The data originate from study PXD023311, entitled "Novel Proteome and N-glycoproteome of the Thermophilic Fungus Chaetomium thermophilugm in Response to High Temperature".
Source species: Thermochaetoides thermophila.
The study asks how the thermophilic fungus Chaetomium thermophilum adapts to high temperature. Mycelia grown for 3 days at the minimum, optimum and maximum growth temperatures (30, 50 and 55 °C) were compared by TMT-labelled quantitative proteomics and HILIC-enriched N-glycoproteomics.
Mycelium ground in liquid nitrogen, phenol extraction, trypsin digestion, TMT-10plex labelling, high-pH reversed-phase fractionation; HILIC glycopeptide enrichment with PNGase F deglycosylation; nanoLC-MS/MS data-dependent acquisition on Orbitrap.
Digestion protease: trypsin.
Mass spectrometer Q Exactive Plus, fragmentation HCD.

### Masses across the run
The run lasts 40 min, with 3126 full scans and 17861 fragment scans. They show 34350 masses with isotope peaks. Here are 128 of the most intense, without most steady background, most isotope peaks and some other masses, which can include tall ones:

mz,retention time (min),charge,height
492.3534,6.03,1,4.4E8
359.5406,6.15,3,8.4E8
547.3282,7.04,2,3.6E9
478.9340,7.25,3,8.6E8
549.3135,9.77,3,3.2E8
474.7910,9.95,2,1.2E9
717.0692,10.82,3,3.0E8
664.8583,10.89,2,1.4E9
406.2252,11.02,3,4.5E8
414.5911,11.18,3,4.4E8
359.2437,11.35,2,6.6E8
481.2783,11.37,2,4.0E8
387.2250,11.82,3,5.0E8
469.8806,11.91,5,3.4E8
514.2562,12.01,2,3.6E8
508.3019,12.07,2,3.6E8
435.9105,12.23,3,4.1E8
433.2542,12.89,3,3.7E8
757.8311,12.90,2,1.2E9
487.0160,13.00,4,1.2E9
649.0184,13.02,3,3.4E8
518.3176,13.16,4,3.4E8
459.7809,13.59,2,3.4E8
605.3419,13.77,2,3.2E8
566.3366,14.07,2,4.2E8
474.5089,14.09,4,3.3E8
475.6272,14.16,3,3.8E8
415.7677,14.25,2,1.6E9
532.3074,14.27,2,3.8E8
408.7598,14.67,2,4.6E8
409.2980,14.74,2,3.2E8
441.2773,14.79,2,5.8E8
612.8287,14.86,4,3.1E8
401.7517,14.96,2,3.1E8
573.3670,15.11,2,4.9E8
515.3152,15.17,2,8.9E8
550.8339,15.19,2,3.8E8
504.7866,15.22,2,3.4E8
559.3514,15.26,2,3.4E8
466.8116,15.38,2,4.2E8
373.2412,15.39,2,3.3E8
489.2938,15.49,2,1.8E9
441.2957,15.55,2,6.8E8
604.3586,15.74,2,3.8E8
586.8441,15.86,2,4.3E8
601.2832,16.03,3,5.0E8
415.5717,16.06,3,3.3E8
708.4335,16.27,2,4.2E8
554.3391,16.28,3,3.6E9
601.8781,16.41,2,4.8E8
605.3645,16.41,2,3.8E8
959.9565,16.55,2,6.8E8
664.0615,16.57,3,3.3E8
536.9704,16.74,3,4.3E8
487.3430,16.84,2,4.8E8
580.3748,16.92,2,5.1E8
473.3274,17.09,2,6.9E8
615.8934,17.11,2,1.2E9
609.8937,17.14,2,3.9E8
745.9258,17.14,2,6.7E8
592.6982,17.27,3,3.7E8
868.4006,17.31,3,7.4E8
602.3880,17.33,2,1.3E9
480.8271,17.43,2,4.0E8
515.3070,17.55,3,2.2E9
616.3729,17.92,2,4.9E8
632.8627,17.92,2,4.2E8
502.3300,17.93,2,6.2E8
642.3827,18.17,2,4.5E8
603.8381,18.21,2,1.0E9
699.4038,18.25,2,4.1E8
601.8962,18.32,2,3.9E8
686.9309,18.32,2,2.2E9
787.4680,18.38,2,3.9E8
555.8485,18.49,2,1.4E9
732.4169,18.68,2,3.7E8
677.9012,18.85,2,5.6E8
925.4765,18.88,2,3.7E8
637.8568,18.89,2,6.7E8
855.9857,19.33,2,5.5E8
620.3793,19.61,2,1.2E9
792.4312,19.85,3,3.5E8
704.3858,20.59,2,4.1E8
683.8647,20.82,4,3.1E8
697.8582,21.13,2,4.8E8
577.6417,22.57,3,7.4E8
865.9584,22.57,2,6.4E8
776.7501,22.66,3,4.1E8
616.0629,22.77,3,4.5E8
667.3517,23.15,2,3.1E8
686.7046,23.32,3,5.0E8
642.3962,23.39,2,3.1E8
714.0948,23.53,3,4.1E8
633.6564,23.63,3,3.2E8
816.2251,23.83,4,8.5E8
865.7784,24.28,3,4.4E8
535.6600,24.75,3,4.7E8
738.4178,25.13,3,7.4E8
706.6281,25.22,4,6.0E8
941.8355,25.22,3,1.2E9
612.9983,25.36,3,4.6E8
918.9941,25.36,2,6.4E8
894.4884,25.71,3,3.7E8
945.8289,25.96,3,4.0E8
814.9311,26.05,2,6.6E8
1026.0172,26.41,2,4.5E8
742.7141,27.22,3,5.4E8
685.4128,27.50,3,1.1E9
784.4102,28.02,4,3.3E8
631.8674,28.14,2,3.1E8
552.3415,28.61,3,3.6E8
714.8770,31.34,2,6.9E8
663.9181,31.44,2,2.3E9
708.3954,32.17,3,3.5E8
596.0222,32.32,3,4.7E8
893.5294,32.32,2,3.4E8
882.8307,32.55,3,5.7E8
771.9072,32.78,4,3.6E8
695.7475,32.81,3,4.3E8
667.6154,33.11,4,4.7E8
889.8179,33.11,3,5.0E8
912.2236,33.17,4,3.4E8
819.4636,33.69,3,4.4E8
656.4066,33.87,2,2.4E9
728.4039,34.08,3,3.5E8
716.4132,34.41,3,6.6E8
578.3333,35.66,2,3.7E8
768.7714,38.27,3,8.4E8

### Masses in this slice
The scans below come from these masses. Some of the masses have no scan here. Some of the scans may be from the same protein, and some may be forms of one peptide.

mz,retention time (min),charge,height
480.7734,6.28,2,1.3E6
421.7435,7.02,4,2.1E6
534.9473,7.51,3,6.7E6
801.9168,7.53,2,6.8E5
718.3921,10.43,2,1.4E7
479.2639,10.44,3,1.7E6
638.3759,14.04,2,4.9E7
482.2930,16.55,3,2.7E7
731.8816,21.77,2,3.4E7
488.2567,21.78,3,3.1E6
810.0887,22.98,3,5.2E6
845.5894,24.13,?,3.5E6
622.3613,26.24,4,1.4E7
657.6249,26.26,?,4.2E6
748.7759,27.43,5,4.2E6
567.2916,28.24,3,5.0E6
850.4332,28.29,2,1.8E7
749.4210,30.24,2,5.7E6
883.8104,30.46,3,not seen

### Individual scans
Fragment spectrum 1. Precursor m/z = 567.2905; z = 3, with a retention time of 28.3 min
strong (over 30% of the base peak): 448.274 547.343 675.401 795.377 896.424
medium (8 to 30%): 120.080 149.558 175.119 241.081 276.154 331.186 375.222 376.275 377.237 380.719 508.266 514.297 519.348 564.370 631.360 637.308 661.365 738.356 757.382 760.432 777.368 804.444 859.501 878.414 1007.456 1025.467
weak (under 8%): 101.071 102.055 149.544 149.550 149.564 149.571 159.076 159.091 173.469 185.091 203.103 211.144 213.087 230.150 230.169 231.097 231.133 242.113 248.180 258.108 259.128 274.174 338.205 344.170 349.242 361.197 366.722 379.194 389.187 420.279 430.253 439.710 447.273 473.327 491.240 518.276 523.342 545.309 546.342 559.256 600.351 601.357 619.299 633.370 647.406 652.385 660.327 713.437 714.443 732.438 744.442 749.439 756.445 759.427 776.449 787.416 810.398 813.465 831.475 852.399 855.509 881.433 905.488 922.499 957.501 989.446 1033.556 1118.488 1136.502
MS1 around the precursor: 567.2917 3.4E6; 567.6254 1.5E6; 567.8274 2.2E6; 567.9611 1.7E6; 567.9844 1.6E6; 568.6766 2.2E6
Marked peaks:
m/z 175.119: y1
m/z 361.197: y2
m/z 508.266: y3
m/z 637.308: y4
m/z 738.356: y5
m/z 795.377: y6
m/z 896.424: y7
m/z 1025.467: y8
m/z 377.237: b1
m/z 448.274: b2
m/z 547.343: b3
m/z 675.401: b4
m/z 804.444: b5
m/z 905.488: b6
m/z 344.170: y2-NH3
m/z 491.240: y3-NH3
m/z 619.299: y4-H2O
m/z 777.368: y6-H2O
m/z 389.187: y6-H2O++
m/z 878.414: y7-H2O
m/z 439.710: y7-H2O++
m/z 1007.456: y8-H2O
m/z 1136.502: y9-NH3
m/z 787.416: b5-NH3
m/z 349.242: a1
m/z 420.279: a2
m/z 519.348: a3
m/z 647.406: a4
m/z 776.449: a5
m/z 159.076: int TG
m/z 203.103: int ET-CO
m/z 213.087: int ET-H2O
m/z 231.097: int ET
m/z 258.108: int QE
m/z 101.071: imm(Q)
m/z 102.055: imm(E)
m/z 120.080: imm(F)
m/z 159.091: imm(W)
m/z 230.169: tag ion
Candidate sequences:
1. [TMT6plex]-FAVQETGTEFWR (99%)
Source protein: DUF1750-domain-containing protein (CTHT_0060280, G0SEZ9, Chaetomium thermophilum)

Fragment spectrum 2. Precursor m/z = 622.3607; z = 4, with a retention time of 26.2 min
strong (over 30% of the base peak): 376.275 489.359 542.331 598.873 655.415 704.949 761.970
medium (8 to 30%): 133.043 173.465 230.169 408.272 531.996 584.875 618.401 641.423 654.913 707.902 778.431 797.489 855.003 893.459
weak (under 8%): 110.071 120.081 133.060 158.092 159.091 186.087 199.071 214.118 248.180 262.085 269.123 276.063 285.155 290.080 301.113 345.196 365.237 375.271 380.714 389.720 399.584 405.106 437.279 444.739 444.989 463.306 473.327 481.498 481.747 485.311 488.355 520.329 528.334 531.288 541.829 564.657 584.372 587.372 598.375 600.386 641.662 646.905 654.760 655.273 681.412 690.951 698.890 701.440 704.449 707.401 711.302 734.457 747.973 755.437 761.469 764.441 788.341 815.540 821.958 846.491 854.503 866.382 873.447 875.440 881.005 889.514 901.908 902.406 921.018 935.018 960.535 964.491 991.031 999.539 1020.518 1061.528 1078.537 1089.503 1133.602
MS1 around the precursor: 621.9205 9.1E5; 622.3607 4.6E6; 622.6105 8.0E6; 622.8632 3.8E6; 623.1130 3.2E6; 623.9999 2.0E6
Marked peaks:
m/z 376.275: y1
m/z 489.359: y2
m/z 618.401: y3
m/z 778.431: y4
m/z 389.720: y4++
m/z 893.459: y5
m/z 964.491: y6
m/z 1078.537: y7
m/z 345.196: b1
m/z 815.540: b3
m/z 408.272: b3++
m/z 485.311: b5++
m/z 542.331: b6++
m/z 598.873: b7++
m/z 655.415: b8++
m/z 704.949: b9++
m/z 761.970: b10++
m/z 797.489: b11++
m/z 855.003: b12++
m/z 935.018: b13++
m/z 999.539: b14++
m/z 600.386: y3-H2O
m/z 380.714: y4-H2O++
m/z 875.440: y5-H2O
m/z 646.905: b8-NH3++
m/z 846.491: b12-NH3++
m/z 991.031: b14-NH3++
m/z 158.092: int NA-CO
m/z 186.087: int NA
m/z 214.118: int VN
m/z 262.085: int C[Carbamidomethyl]E-CO
m/z 269.123: int PGN
m/z 276.063: int DC[Carbamidomethyl]
m/z 285.155: int GNL
m/z 290.080: int C[Carbamidomethyl]E
m/z 301.113: int NAD
m/z 405.106: int DC[Carbamidomethyl]E
m/z 133.043: imm(C(cam))
m/z 230.169: tag ion
Candidate sequences:
1. [TMT6plex]-DLK[TMT6plex]PGNLLVNADC[Carbamidomethyl]ELK[TMT6plex] (99%)
Source protein: Mitogen-activated protein kinase (CTHT_0063880, G0SEI6, Chaetomium thermophilum)

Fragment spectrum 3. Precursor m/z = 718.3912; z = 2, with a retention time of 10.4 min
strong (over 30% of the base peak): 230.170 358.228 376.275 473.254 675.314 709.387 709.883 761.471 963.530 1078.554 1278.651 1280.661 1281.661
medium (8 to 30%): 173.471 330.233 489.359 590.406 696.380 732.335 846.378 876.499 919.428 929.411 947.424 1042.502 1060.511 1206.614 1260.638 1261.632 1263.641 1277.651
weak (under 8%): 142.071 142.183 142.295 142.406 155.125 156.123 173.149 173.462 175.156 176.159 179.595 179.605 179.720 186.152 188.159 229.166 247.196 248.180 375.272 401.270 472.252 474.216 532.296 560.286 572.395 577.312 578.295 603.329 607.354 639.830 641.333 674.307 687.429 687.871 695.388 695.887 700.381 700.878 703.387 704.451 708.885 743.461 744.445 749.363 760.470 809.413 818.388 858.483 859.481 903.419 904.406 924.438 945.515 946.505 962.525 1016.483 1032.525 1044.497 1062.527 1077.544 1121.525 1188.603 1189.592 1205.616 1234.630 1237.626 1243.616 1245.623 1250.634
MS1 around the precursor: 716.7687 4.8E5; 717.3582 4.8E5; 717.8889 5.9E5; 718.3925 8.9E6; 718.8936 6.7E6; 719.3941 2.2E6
Marked peaks:
m/z 376.275: y1
m/z 489.359: y2
m/z 590.406: y3
m/z 704.451: y4
m/z 761.471: y5
m/z 876.499: y6
m/z 963.530: y7
m/z 1078.554: y8
m/z 358.228: b1
m/z 473.254: b2
m/z 560.286: b3
m/z 675.314: b4
m/z 732.335: b5
m/z 846.378: b6
m/z 947.424: b7
m/z 1060.511: b8
m/z 572.395: y3-H2O
m/z 687.429: y4-NH3
m/z 743.461: y5-H2O
m/z 744.445: y5-NH3
m/z 858.483: y6-H2O
m/z 945.515: y7-H2O
m/z 946.505: y7-NH3
m/z 929.411: b7-H2O
m/z 1042.502: b8-H2O
m/z 330.233: a1
m/z 532.296: a3
m/z 818.388: a6
m/z 919.428: a7
m/z 709.387: precursor-H2O++
m/z 709.883: precursor-NH3++
m/z 230.170: tag ion
Candidate sequences:
1. [TMT6plex]-QDSDGNTIK[TMT6plex] (99%)
Source protein: Putative SCP160 protein (CTHT_0044100, G0S906, Chaetomium thermophilum)

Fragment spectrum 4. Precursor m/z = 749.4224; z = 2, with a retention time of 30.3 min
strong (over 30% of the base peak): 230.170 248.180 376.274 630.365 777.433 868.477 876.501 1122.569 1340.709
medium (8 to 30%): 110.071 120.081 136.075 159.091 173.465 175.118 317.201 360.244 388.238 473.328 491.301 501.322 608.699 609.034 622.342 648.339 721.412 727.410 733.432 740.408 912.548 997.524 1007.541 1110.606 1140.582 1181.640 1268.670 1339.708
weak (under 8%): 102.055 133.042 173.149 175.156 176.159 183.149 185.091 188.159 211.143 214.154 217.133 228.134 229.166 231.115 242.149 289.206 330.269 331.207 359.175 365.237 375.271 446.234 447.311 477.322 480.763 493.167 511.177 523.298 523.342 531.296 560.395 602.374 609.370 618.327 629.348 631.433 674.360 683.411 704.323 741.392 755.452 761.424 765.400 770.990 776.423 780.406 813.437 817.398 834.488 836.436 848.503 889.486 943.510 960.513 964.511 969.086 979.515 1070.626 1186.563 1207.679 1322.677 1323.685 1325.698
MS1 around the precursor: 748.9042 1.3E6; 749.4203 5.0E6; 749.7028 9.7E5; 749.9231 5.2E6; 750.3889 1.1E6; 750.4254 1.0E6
Marked peaks:
m/z 376.274: y1
m/z 491.301: y2
m/z 622.342: y3
m/z 721.412: y4
m/z 868.477: y5
m/z 997.524: y6
m/z 1110.606: y7
m/z 1181.640: y8
m/z 317.201: b1
m/z 388.238: b2
m/z 501.322: b3
m/z 630.365: b4
m/z 777.433: b5
m/z 876.501: b6
m/z 1007.541: b7
m/z 1122.569: b8
m/z 979.515: y6-H2O
m/z 289.206: a1
m/z 360.244: a2
m/z 473.328: a3
m/z 602.374: a4
m/z 848.503: a6
m/z 231.115: int VM
m/z 102.055: imm(E)
m/z 120.081: imm(F)
m/z 230.170: tag ion
Candidate sequences:
1. [TMT6plex]-SALEFVMDK[TMT6plex] (99%)
Source protein: Putative ABC transporter protein (CTHT_0068740, G0SH54, Chaetomium thermophilum)

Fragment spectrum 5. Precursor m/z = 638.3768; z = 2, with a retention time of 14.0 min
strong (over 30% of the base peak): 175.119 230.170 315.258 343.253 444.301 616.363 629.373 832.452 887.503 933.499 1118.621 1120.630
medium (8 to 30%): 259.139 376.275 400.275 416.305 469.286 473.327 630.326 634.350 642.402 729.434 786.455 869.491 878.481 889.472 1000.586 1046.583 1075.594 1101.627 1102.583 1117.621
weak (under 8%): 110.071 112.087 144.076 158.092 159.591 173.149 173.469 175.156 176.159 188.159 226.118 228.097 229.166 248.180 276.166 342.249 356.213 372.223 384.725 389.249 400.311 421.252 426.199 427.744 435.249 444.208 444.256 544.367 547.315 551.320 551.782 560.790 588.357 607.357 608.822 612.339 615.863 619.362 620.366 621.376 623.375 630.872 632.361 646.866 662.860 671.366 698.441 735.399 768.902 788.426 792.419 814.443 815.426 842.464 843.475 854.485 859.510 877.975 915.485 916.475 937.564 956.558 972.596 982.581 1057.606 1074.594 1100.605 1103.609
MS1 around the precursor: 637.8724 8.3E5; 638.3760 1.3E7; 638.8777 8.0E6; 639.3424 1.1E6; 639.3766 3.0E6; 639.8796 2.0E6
Marked peaks:
m/z 175.119: y1
m/z 276.166: y2
m/z 389.249: y3
m/z 547.315: y5
m/z 634.350: y6
m/z 735.399: y7
m/z 832.452: y8
m/z 933.499: y9
m/z 343.253: b1
m/z 444.301: b2
m/z 642.402: b4
m/z 729.434: b5
m/z 786.455: b6
m/z 887.503: b7
m/z 1000.586: b8
m/z 1101.627: b9
m/z 158.092: y1-NH3
m/z 259.139: y2-NH3
m/z 372.223: y3-NH3
m/z 814.443: y8-H2O
m/z 815.426: y8-NH3
m/z 915.485: y9-H2O
m/z 916.475: y9-NH3
m/z 869.491: b7-H2O
m/z 982.581: b8-H2O
m/z 315.258: a1
m/z 416.305: a2
m/z 859.510: a7
m/z 972.596: a8
m/z 629.373: precursor-H2O++
m/z 444.208: int PTSGT
m/z 112.087: imm(R-NH3)
m/z 230.170: tag ion
Candidate sequences:
1. [TMT6plex]-LTPTSGTITR (99%)
Source protein: Putative ABC transporter protein (CTHT_0068740, G0SH54, Chaetomium thermophilum)

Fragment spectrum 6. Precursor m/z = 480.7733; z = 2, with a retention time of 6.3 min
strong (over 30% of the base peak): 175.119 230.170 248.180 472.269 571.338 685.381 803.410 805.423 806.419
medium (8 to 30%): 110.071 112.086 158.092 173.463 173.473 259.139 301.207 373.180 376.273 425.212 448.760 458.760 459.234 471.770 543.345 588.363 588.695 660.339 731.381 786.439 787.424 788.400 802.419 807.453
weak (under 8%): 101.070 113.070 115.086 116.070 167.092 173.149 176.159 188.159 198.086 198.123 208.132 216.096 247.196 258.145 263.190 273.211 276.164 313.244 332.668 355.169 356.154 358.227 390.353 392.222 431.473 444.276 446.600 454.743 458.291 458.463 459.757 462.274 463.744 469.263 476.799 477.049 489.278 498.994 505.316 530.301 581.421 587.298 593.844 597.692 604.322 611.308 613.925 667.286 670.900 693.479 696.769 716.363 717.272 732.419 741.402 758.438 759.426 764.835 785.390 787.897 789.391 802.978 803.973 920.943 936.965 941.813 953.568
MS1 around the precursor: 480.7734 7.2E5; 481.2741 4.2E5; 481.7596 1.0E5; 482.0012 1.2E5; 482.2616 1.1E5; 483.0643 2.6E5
Marked peaks:
m/z 175.119: y1
m/z 276.164: y2
m/z 489.278: y4
m/z 660.339: y6
m/z 301.207: b1
m/z 358.227: b2
m/z 472.269: b3
m/z 571.338: b4
m/z 685.381: b5
m/z 158.092: y1-NH3
m/z 259.139: y2-NH3
m/z 373.180: y3-NH3
m/z 273.211: a1
m/z 444.276: a3
m/z 543.345: a4
m/z 471.770: precursor-H2O++
m/z 112.086: imm(R-NH3)
m/z 230.170: tag ion
Candidate sequences:
1. [TMT6plex]-AGNVNTR (98%)
Source protein: Putative SCP160 protein (CTHT_0044100, G0S906, Chaetomium thermophilum)

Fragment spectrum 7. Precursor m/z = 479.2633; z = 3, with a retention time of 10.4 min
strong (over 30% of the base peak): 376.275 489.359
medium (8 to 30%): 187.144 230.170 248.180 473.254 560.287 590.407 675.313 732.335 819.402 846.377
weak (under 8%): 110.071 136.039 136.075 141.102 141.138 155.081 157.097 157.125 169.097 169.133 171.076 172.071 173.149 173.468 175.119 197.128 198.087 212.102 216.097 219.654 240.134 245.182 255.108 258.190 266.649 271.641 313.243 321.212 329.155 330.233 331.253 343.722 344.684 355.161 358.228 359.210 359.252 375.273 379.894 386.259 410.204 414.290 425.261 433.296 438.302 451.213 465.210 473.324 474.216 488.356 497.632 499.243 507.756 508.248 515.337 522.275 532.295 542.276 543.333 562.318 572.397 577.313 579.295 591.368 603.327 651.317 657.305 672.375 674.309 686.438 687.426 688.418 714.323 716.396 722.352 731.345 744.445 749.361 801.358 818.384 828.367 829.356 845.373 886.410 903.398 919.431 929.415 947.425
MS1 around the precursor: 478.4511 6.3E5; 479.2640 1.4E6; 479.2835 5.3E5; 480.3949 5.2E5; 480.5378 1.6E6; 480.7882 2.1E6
The same neutral mass as scan 3, in a different charge state and at about the same time. The peaks in common include scan 3's b3, b4, b5, b6, b7, y1, y2 and y3.
Marked peaks:
m/z 376.275: y1
m/z 489.359: y2
m/z 245.182: y2++
m/z 590.407: y3
m/z 358.228: b1
m/z 473.254: b2
m/z 560.287: b3
m/z 675.313: b4
m/z 732.335: b5
m/z 846.377: b6
m/z 947.425: b7
m/z 359.252: y1-NH3
m/z 572.397: y3-H2O
m/z 686.438: y4-H2O
m/z 687.426: y4-NH3
m/z 343.722: y4-H2O++
m/z 744.445: y5-NH3
m/z 542.276: b3-H2O
m/z 657.305: b4-H2O
m/z 714.323: b5-H2O
m/z 828.367: b6-H2O
m/z 829.356: b6-NH3
m/z 929.415: b7-H2O
m/z 330.233: a1
m/z 532.295: a3
m/z 818.384: a6
m/z 919.431: a7
m/z 172.071: int GN
m/z 198.087: int NT-H2O
m/z 216.097: int NT
m/z 230.170: tag ion
Candidate sequences:
1. [TMT6plex]-QDSDGNTIK[TMT6plex] (99%)
Source protein: Putative SCP160 protein (CTHT_0044100, G0S906, Chaetomium thermophilum)

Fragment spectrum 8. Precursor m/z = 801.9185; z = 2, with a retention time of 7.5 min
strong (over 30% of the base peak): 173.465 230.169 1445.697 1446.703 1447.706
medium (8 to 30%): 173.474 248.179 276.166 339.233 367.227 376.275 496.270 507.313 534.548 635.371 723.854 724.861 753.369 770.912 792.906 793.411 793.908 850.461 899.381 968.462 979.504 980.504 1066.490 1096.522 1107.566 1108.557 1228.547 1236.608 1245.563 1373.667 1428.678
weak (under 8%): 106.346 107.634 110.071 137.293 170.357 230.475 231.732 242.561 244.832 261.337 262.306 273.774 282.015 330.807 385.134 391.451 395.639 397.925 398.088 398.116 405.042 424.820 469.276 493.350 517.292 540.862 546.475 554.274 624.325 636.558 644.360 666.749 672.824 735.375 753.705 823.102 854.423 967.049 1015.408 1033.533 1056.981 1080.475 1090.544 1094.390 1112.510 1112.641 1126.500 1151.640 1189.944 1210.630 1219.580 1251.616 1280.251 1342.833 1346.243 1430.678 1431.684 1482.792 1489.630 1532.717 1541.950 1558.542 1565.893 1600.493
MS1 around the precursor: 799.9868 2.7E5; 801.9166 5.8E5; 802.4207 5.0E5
Marked peaks:
m/z 376.275: y1
m/z 507.313: y2
m/z 635.371: y3
m/z 850.461: y5
m/z 979.504: y6
m/z 1107.566: y7
m/z 1236.608: y8
m/z 367.227: b1
m/z 496.270: b2
m/z 624.325: b3
m/z 753.369: b4
m/z 854.423: b5
m/z 968.462: b6
m/z 1096.522: b7
m/z 1090.544: y7-NH3
m/z 1219.580: y8-NH3
m/z 339.233: a1
m/z 792.906: precursor-H2O++
m/z 793.411: precursor-NH3++
m/z 110.071: imm(H)
m/z 230.169: tag ion
m/z 793.908: precursor-NH3++ iso1
m/z 980.504: y6 iso1
Candidate sequences:
1. [TMT6plex]-HEQETNQMK[TMT6plex] (99%)
Source protein: Putative ABC transporter protein (CTHT_0068740, G0SH54, Chaetomium thermophilum)

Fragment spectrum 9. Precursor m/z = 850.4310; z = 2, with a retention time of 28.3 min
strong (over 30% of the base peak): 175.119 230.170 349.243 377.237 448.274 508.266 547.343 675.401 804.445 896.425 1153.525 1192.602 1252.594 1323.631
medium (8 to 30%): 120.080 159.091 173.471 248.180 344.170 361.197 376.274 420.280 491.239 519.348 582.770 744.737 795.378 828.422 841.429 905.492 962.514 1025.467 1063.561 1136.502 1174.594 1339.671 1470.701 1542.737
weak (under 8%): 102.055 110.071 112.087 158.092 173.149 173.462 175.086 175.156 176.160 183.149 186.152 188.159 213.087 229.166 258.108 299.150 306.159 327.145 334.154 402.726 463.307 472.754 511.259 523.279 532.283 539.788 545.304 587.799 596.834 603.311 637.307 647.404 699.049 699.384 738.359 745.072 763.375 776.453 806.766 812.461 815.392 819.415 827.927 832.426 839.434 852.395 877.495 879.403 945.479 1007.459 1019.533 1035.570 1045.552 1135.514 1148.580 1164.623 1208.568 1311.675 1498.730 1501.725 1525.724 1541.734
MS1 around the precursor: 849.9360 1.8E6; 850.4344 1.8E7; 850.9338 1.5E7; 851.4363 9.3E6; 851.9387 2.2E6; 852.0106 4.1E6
Same neutral mass as scan 1, in a different charge state and at about the same time. The peaks in common include that scan's y1, y2, y3, y4, y5, y6, y7 and y8.
Marked peaks:
m/z 175.119: y1
m/z 361.197: y2
m/z 508.266: y3
m/z 637.307: y4
m/z 738.359: y5
m/z 795.378: y6
m/z 896.425: y7
m/z 1025.467: y8
m/z 1153.525: y9
m/z 1252.594: y10
m/z 1323.631: y11
m/z 377.237: b1
m/z 448.274: b2
m/z 547.343: b3
m/z 675.401: b4
m/z 804.445: b5
m/z 905.492: b6
m/z 962.514: b7
m/z 1063.561: b8
m/z 1192.602: b9
m/z 1339.671: b10
m/z 158.092: y1-NH3
m/z 344.170: y2-NH3
m/z 491.239: y3-NH3
m/z 879.403: y7-NH3
m/z 1007.459: y8-H2O
m/z 1135.514: y9-H2O
m/z 1136.502: y9-NH3
m/z 945.479: b7-NH3
m/z 1045.552: b8-H2O
m/z 1174.594: b9-H2O
m/z 349.243: a1
m/z 420.280: a2
m/z 519.348: a3
m/z 647.404: a4
m/z 776.453: a5
m/z 877.495: a6
m/z 1035.570: a8
m/z 1311.675: a10
m/z 841.429: precursor-H2O++
m/z 258.108: int QE
m/z 306.159: int FW-CO
m/z 334.154: int FW
m/z 102.055: imm(E)
m/z 112.087: imm(R-NH3)
m/z 120.080: imm(F)
m/z 159.091: imm(W)
m/z 230.170: tag ion
Candidate sequences:
1. [TMT6plex]-FAVQETGTEFWR (99%)
Source protein: DUF1750-domain-containing protein (CTHT_0060280, G0SEZ9, Chaetomium thermophilum)

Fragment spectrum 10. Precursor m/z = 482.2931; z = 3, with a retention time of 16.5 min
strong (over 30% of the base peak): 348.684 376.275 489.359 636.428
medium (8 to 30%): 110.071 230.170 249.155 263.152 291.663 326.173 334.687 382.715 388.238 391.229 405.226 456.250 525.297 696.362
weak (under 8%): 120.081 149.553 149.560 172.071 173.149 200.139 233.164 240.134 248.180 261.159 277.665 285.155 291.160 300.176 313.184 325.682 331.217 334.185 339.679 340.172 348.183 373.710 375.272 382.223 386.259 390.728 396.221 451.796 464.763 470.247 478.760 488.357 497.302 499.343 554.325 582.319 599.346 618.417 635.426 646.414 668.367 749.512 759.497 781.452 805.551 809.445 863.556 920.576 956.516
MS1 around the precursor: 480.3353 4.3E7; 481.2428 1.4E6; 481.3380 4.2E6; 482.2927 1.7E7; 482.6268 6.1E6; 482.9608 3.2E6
Marked peaks:
m/z 376.275: y1
m/z 489.359: y2
m/z 636.428: y3
m/z 749.512: y4
m/z 863.556: y5
m/z 920.576: y6
m/z 331.217: b1
m/z 388.238: b2
m/z 525.297: b3
m/z 263.152: b3++
m/z 582.319: b4
m/z 291.663: b4++
m/z 696.362: b5
m/z 348.684: b5++
m/z 809.445: b6
m/z 405.226: b6++
m/z 956.516: b7
m/z 478.760: b7++
m/z 618.417: y3-H2O
m/z 339.679: b5-H2O++
m/z 340.172: b5-NH3++
m/z 396.221: b6-H2O++
m/z 470.247: b7-NH3++
m/z 497.302: a3
m/z 554.325: a4
m/z 668.367: a5
m/z 781.452: a6
m/z 172.071: int GN
m/z 233.164: int IF-CO
m/z 261.159: int IF
m/z 285.155: int GNI
m/z 110.071: imm(H)
m/z 120.081: imm(F)
m/z 230.170: tag ion
Candidate sequences:
1. [TMT6plex]-TGHGNIFIK[TMT6plex] (99%)
Source protein: Polyadenylate-binding protein (CTHT_0042990, G0SAP2, Chaetomium thermophilum)

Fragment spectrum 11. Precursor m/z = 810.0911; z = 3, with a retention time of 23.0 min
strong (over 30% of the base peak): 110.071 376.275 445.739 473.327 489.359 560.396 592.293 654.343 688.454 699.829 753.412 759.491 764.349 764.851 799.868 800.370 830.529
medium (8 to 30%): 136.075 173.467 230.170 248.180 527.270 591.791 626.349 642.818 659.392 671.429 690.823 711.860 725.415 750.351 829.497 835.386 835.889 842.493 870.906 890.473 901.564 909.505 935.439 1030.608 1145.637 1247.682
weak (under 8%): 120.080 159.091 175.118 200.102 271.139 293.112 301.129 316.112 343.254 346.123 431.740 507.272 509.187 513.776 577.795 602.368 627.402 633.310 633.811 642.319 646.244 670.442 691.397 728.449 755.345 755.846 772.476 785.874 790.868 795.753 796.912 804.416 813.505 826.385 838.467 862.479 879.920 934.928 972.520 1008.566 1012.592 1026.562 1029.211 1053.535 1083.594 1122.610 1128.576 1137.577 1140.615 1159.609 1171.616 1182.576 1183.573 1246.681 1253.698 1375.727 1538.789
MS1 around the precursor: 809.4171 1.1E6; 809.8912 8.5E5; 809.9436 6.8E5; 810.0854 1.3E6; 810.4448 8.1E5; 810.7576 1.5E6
Marked peaks:
m/z 376.275: y1
m/z 489.359: y2
m/z 560.396: y3
m/z 688.454: y4
m/z 759.491: y5
m/z 830.529: y6
m/z 901.564: y7
m/z 1030.608: y8
m/z 1145.637: y9
m/z 1246.681: y10
m/z 1375.727: y11
m/z 1538.789: y12
m/z 507.272: b3
m/z 654.343: b4
m/z 753.412: b5
m/z 890.473: b6
m/z 445.739: b6++
m/z 1053.535: b7
m/z 527.270: b7++
m/z 1182.576: b8
m/z 591.791: b8++
m/z 642.319: b9++
m/z 699.829: b10++
m/z 764.349: b11++
m/z 799.868: b12++
m/z 835.386: b13++
m/z 870.906: b14++
m/z 934.928: b15++
m/z 670.442: y4-H2O
m/z 671.429: y4-NH3
m/z 813.505: y6-NH3
m/z 1012.592: y8-H2O
m/z 633.310: b9-H2O++
m/z 690.823: b10-H2O++
m/z 755.345: b11-H2O++
m/z 790.868: b12-H2O++
m/z 826.385: b13-H2O++
m/z 626.349: a4
m/z 725.415: a5
m/z 862.479: a6
m/z 804.416: precursor-NH3+++
m/z 200.102: int AQ
m/z 271.139: int AAQ
m/z 293.112: int YE
m/z 301.129: int HY
m/z 316.112: int DEA
m/z 346.123: int ETD
m/z 509.187: int YETD
m/z 110.071: imm(H)
m/z 120.080: imm(F)
m/z 136.075: imm(Y)
m/z 230.170: tag ion
m/z 592.293: b8++ iso1
m/z 633.811: b9-H2O++ iso1
m/z 755.846: b11-H2O++ iso1
m/z 764.851: b11++ iso1
m/z 800.370: b12++ iso1
m/z 835.889: b13++ iso1
m/z 1183.573: b8 iso1
m/z 1247.682: y10 iso1
Candidate sequences:
1. [TMT6plex]-GYGFVHYETDEAAAQAIK[TMT6plex] (99%)
Source protein: Polyadenylate-binding protein (CTHT_0042990, G0SAP2, Chaetomium thermophilum)

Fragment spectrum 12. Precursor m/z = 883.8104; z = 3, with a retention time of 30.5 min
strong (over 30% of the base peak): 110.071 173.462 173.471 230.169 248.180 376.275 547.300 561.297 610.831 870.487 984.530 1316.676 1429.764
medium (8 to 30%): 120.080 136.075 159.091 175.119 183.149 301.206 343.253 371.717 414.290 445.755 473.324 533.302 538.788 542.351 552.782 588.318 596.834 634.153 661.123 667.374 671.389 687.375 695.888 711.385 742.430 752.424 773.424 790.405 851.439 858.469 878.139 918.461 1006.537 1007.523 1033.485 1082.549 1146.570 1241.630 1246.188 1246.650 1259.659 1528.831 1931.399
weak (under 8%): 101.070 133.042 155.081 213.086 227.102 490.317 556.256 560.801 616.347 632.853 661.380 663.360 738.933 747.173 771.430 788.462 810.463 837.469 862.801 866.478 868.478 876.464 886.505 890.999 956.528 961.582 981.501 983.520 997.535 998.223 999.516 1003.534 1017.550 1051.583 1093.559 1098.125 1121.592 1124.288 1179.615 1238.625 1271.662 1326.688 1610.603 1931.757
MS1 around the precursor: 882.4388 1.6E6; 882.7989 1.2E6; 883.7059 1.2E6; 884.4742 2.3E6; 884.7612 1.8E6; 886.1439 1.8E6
Marked peaks:
m/z 175.119: y1
m/z 533.302: y5
m/z 790.405: y7
m/z 918.461: y8
m/z 1033.485: y9
m/z 1146.570: y10
m/z 1259.659: y11
m/z 1316.676: y12
m/z 1429.764: y13
m/z 1528.831: y14
m/z 301.206: b1
m/z 414.290: b2
m/z 542.351: b3
m/z 671.389: b4
m/z 742.430: b5
m/z 870.487: b6
m/z 984.530: b7
m/z 1121.592: b8
m/z 561.297: b8++
m/z 610.831: b9++
m/z 667.374: b10++
m/z 695.888: b11++
m/z 752.424: b12++
m/z 866.478: b14++
m/z 1241.630: y11-H2O
m/z 981.501: y18-NH3++
m/z 552.782: b8-NH3++
m/z 687.375: b11-NH3++
m/z 1093.559: b18-H2O++
m/z 956.528: a7
m/z 878.139: precursor-NH3+++
m/z 101.070: imm(Q)
m/z 110.071: imm(H)
m/z 230.169: tag ion
Candidate sequences:
1. [TMT6plex]-ALQEAQNHVLGLIN[Deamidated]QQESLASR (99%)
Source protein: Putative SCP160 protein (CTHT_0044100, G0S906, Chaetomium thermophilum)

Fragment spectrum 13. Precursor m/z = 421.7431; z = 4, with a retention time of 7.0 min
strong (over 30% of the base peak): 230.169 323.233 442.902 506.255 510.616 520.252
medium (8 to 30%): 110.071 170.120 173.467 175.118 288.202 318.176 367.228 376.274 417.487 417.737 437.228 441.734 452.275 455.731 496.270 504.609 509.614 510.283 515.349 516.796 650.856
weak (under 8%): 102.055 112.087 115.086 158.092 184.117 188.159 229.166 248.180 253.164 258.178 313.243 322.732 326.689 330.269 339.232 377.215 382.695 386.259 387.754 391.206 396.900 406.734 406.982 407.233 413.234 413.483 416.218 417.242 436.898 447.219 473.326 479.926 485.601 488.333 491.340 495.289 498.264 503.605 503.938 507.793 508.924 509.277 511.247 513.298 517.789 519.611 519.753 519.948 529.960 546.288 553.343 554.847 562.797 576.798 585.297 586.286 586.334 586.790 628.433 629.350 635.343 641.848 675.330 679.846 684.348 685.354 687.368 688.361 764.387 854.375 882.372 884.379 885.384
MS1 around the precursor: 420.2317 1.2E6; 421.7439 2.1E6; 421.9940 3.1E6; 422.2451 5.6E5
Marked peaks:
m/z 376.274: y1
m/z 323.233: y3++
m/z 387.754: y4++
m/z 452.275: y5++
m/z 516.796: y6++
m/z 396.900: y7+++
m/z 367.228: b1
m/z 184.117: b1++
m/z 496.270: b2
m/z 326.689: b3++
m/z 391.206: b4++
m/z 455.731: b5++
m/z 520.252: b6++
m/z 576.798: b7++
m/z 436.898: b8+++
m/z 515.349: y2-NH3
m/z 258.178: y2-NH3++
m/z 628.433: y3-NH3
m/z 507.793: y6-H2O++
m/z 586.334: y7-NH3++
m/z 650.856: y8-NH3++
m/z 635.343: b3-NH3
m/z 318.176: b3-NH3++
m/z 764.387: b4-NH3
m/z 382.695: b4-NH3++
m/z 447.219: b5-NH3++
m/z 511.247: b6-H2O++
m/z 339.232: a1
m/z 417.242: precursor-H2O++++
m/z 417.487: precursor-NH3++++
m/z 102.055: imm(E)
m/z 110.071: imm(H)
m/z 112.087: imm(R-NH3)
m/z 230.169: tag ion
m/z 417.737: precursor-NH3++++ iso1
Candidate sequences:
1. [TMT6plex]-HEREEELRK[TMT6plex] (99%)
Source protein: Polyadenylate-binding protein (CTHT_0042990, G0SAP2, Chaetomium thermophilum)

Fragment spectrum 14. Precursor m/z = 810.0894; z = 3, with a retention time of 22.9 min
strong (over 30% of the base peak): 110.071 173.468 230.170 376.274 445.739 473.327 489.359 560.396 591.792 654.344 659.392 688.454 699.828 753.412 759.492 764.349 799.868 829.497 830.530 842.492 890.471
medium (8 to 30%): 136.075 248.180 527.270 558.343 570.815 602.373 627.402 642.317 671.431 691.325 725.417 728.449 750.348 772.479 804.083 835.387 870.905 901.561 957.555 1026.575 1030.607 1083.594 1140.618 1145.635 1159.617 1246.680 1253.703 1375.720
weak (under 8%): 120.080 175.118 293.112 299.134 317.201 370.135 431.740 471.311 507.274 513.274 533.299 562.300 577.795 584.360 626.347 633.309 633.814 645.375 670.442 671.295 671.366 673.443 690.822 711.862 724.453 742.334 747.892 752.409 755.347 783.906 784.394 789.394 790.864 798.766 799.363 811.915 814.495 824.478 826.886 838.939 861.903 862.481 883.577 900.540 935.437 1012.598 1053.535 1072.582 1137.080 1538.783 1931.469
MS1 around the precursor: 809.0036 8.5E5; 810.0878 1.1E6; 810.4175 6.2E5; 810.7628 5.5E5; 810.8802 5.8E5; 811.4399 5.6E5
The same precursor as scan 11 and at about the same time. The peaks in common include scan 11's y5, y6, y7, y8, y9, y10, y11 and y12.
Marked peaks:
m/z 376.274: y1
m/z 489.359: y2
m/z 560.396: y3
m/z 688.454: y4
m/z 759.492: y5
m/z 830.530: y6
m/z 901.561: y7
m/z 1030.607: y8
m/z 1145.635: y9
m/z 1246.680: y10
m/z 1375.720: y11
m/z 1538.783: y12
m/z 507.274: b3
m/z 654.344: b4
m/z 753.412: b5
m/z 890.471: b6
m/z 445.739: b6++
m/z 1053.535: b7
m/z 527.270: b7++
m/z 591.792: b8++
m/z 642.317: b9++
m/z 699.828: b10++
m/z 764.349: b11++
m/z 799.868: b12++
m/z 835.387: b13++
m/z 870.905: b14++
m/z 670.442: y4-H2O
m/z 671.431: y4-NH3
m/z 1012.598: y8-H2O
m/z 633.309: b9-H2O++
m/z 690.822: b10-H2O++
m/z 755.347: b11-H2O++
m/z 790.864: b12-H2O++
m/z 861.903: b14-H2O++
m/z 626.347: a4
m/z 725.417: a5
m/z 862.481: a6
m/z 804.083: precursor-H2O+++
m/z 293.112: int YE
m/z 110.071: imm(H)
m/z 120.080: imm(F)
m/z 136.075: imm(Y)
m/z 230.170: tag ion
m/z 633.814: b9-H2O++ iso1
m/z 691.325: b10-H2O++ iso1
Candidate sequences:
1. [TMT6plex]-GYGFVHYETDEAAAQAIK[TMT6plex] (99%)
Source protein: Polyadenylate-binding protein (CTHT_0042990, G0SAP2, Chaetomium thermophilum)

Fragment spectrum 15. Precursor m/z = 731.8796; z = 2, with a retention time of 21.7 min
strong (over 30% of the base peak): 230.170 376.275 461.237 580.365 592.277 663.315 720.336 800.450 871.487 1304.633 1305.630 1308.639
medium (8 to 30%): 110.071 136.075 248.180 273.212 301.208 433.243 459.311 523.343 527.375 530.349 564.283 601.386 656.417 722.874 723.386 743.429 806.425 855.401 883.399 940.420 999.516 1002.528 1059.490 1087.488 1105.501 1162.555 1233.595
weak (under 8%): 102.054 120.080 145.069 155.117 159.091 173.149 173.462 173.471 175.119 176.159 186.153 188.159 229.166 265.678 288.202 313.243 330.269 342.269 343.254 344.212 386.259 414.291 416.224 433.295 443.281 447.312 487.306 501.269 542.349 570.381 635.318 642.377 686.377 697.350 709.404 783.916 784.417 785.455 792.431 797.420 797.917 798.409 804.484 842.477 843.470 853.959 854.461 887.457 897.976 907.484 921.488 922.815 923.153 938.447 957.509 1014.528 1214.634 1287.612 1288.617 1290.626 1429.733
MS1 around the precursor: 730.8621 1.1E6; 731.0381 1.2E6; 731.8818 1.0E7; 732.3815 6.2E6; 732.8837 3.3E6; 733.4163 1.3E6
Marked peaks:
m/z 376.275: y1
m/z 523.343: y2
m/z 580.365: y3
m/z 743.429: y4
m/z 800.450: y5
m/z 871.487: y6
m/z 1002.528: y7
m/z 1162.555: y8
m/z 301.208: b1
m/z 461.237: b2
m/z 592.277: b3
m/z 663.315: b4
m/z 720.336: b5
m/z 883.399: b6
m/z 940.420: b7
m/z 1087.488: b8
m/z 854.461: y6-NH3
m/z 273.212: a1
m/z 433.243: a2
m/z 564.283: a3
m/z 635.318: a4
m/z 855.401: a6
m/z 1059.490: a8
m/z 722.874: precursor-H2O++
m/z 120.080: imm(F)
m/z 136.075: imm(Y)
m/z 230.170: tag ion
Candidate sequences:
1. [TMT6plex]-AC[Carbamidomethyl]MAGYGFK[TMT6plex] (99%)
Source protein: Putative DNA binding protein (CTHT_0057050, G0SCF7, Chaetomium thermophilum)

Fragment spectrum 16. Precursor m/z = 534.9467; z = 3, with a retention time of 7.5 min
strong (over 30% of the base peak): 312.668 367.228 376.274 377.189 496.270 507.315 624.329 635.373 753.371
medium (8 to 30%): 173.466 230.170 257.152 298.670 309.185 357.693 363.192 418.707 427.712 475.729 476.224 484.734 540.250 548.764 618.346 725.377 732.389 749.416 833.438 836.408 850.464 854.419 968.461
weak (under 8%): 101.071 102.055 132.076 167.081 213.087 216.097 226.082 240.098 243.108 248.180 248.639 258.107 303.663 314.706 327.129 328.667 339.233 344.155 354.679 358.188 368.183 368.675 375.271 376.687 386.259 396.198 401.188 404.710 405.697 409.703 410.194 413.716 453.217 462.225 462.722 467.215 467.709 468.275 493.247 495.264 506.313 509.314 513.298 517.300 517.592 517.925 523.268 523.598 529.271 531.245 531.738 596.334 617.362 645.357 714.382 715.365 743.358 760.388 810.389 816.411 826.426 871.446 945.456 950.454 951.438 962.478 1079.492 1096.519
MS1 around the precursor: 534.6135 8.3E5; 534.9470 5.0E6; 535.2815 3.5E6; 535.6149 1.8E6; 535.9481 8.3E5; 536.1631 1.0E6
Same neutral mass as scan 8, in a different charge state and at about the same time. Recurring here: scan 8's b4, b5, b6, b7, y1, y2, y3 and y5.
Marked peaks:
m/z 376.274: y1
m/z 507.315: y2
m/z 635.373: y3
m/z 749.416: y4
m/z 850.464: y5
m/z 367.228: b1
m/z 496.270: b2
m/z 248.639: b2++
m/z 624.329: b3
m/z 312.668: b3++
m/z 753.371: b4
m/z 377.189: b4++
m/z 854.419: b5
m/z 427.712: b5++
m/z 968.461: b6
m/z 484.734: b6++
m/z 1096.519: b7
m/z 548.764: b7++
m/z 617.362: y3-H2O
m/z 618.346: y3-NH3
m/z 732.389: y4-NH3
m/z 833.438: y5-NH3
m/z 962.478: y6-NH3
m/z 303.663: b3-H2O++
m/z 368.183: b4-H2O++
m/z 368.675: b4-NH3++
m/z 836.408: b5-H2O
m/z 418.707: b5-H2O++
m/z 950.454: b6-H2O
m/z 951.438: b6-NH3
m/z 475.729: b6-H2O++
m/z 476.224: b6-NH3++
m/z 1079.492: b7-NH3
m/z 540.250: b7-NH3++
m/z 339.233: a1
m/z 468.275: a2
m/z 596.334: a3
m/z 725.377: a4
m/z 826.426: a5
m/z 529.271: precursor-NH3+++
m/z 216.097: int TN
m/z 240.098: int EQ-H2O
m/z 243.108: int NQ
m/z 258.107: int EQ
m/z 344.155: int TNQ
m/z 101.071: imm(Q)
m/z 102.055: imm(E)
m/z 230.170: tag ion
Candidate sequences:
1. [TMT6plex]-HEQETNQMK[TMT6plex] (99%)
Source protein: Putative ABC transporter protein (CTHT_0068740, G0SH54, Chaetomium thermophilum)

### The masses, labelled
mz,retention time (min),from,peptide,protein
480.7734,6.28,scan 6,[TMT6plex]-AGNVNTR,Putative SCP160 protein (G0S906)
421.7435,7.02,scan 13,[TMT6plex]-HEREEELRK[TMT6plex],Polyadenylate-binding protein (G0SAP2)
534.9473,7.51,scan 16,[TMT6plex]-HEQETNQMK[TMT6plex],Putative ABC transporter protein (G0SH54)
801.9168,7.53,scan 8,[TMT6plex]-HEQETNQMK[TMT6plex],Putative ABC transporter protein (G0SH54)
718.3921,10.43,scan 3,[TMT6plex]-QDSDGNTIK[TMT6plex],Putative SCP160 protein (G0S906)
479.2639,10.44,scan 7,[TMT6plex]-QDSDGNTIK[TMT6plex],Putative SCP160 protein (G0S906)
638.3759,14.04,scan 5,[TMT6plex]-LTPTSGTITR,Putative ABC transporter protein (G0SH54)
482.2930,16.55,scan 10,[TMT6plex]-TGHGNIFIK[TMT6plex],Polyadenylate-binding protein (G0SAP2)
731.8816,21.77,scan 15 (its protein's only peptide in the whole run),[TMT6plex]-AC[Carbamidomethyl]MAGYGFK[TMT6plex],Putative DNA binding protein (G0SCF7) (rests on one peptide)
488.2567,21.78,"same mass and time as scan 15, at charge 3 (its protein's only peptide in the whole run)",[TMT6plex]-AC[Carbamidomethyl]MAGYGFK[TMT6plex],Putative DNA binding protein (G0SCF7) (rests on one peptide)
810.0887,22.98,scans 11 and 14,[TMT6plex]-GYGFVHYETDEAAAQAIK[TMT6plex],Polyadenylate-binding protein (G0SAP2)
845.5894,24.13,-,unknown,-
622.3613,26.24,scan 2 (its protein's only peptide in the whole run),[TMT6plex]-DLK[TMT6plex]PGNLLVNADC[Carbamidomethyl]ELK[TMT6plex],Mitogen-activated protein kinase (G0SEI6) (rests on one peptide)
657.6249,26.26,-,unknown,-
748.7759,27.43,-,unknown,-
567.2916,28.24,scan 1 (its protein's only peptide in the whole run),[TMT6plex]-FAVQETGTEFWR,DUF1750-domain-containing protein (G0SEZ9) (rests on one peptide)
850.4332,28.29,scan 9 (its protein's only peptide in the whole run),[TMT6plex]-FAVQETGTEFWR,DUF1750-domain-containing protein (G0SEZ9) (rests on one peptide)
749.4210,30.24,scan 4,[TMT6plex]-SALEFVMDK[TMT6plex],Putative ABC transporter protein (G0SH54)
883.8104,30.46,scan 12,[TMT6plex]-ALQEAQNHVLGLIN[Deamidated]QQESLASR,Putative SCP160 protein (G0S906)

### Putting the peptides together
- Scans 3, 6, 7 and 12: 3 peptides of Putative SCP160 protein (CTHT_0044100, G0S906, Chaetomium thermophilum). These scans cover residues 290-296, 609-630 and 981-989 of its 1279 residues.
- Scans 4, 5, 8 and 16: 3 peptides of Putative ABC transporter protein (CTHT_0068740, G0SH54, Chaetomium thermophilum). These scans cover residues 327-335, 456-465 and 487-495 of its 625 residues.
- Scans 10, 11, 13 and 14: 3 peptides of Polyadenylate-binding protein (CTHT_0042990, G0SAP2, Chaetomium thermophilum). These scans cover residues 153-161, 197-214 and 328-336 of its 777 residues.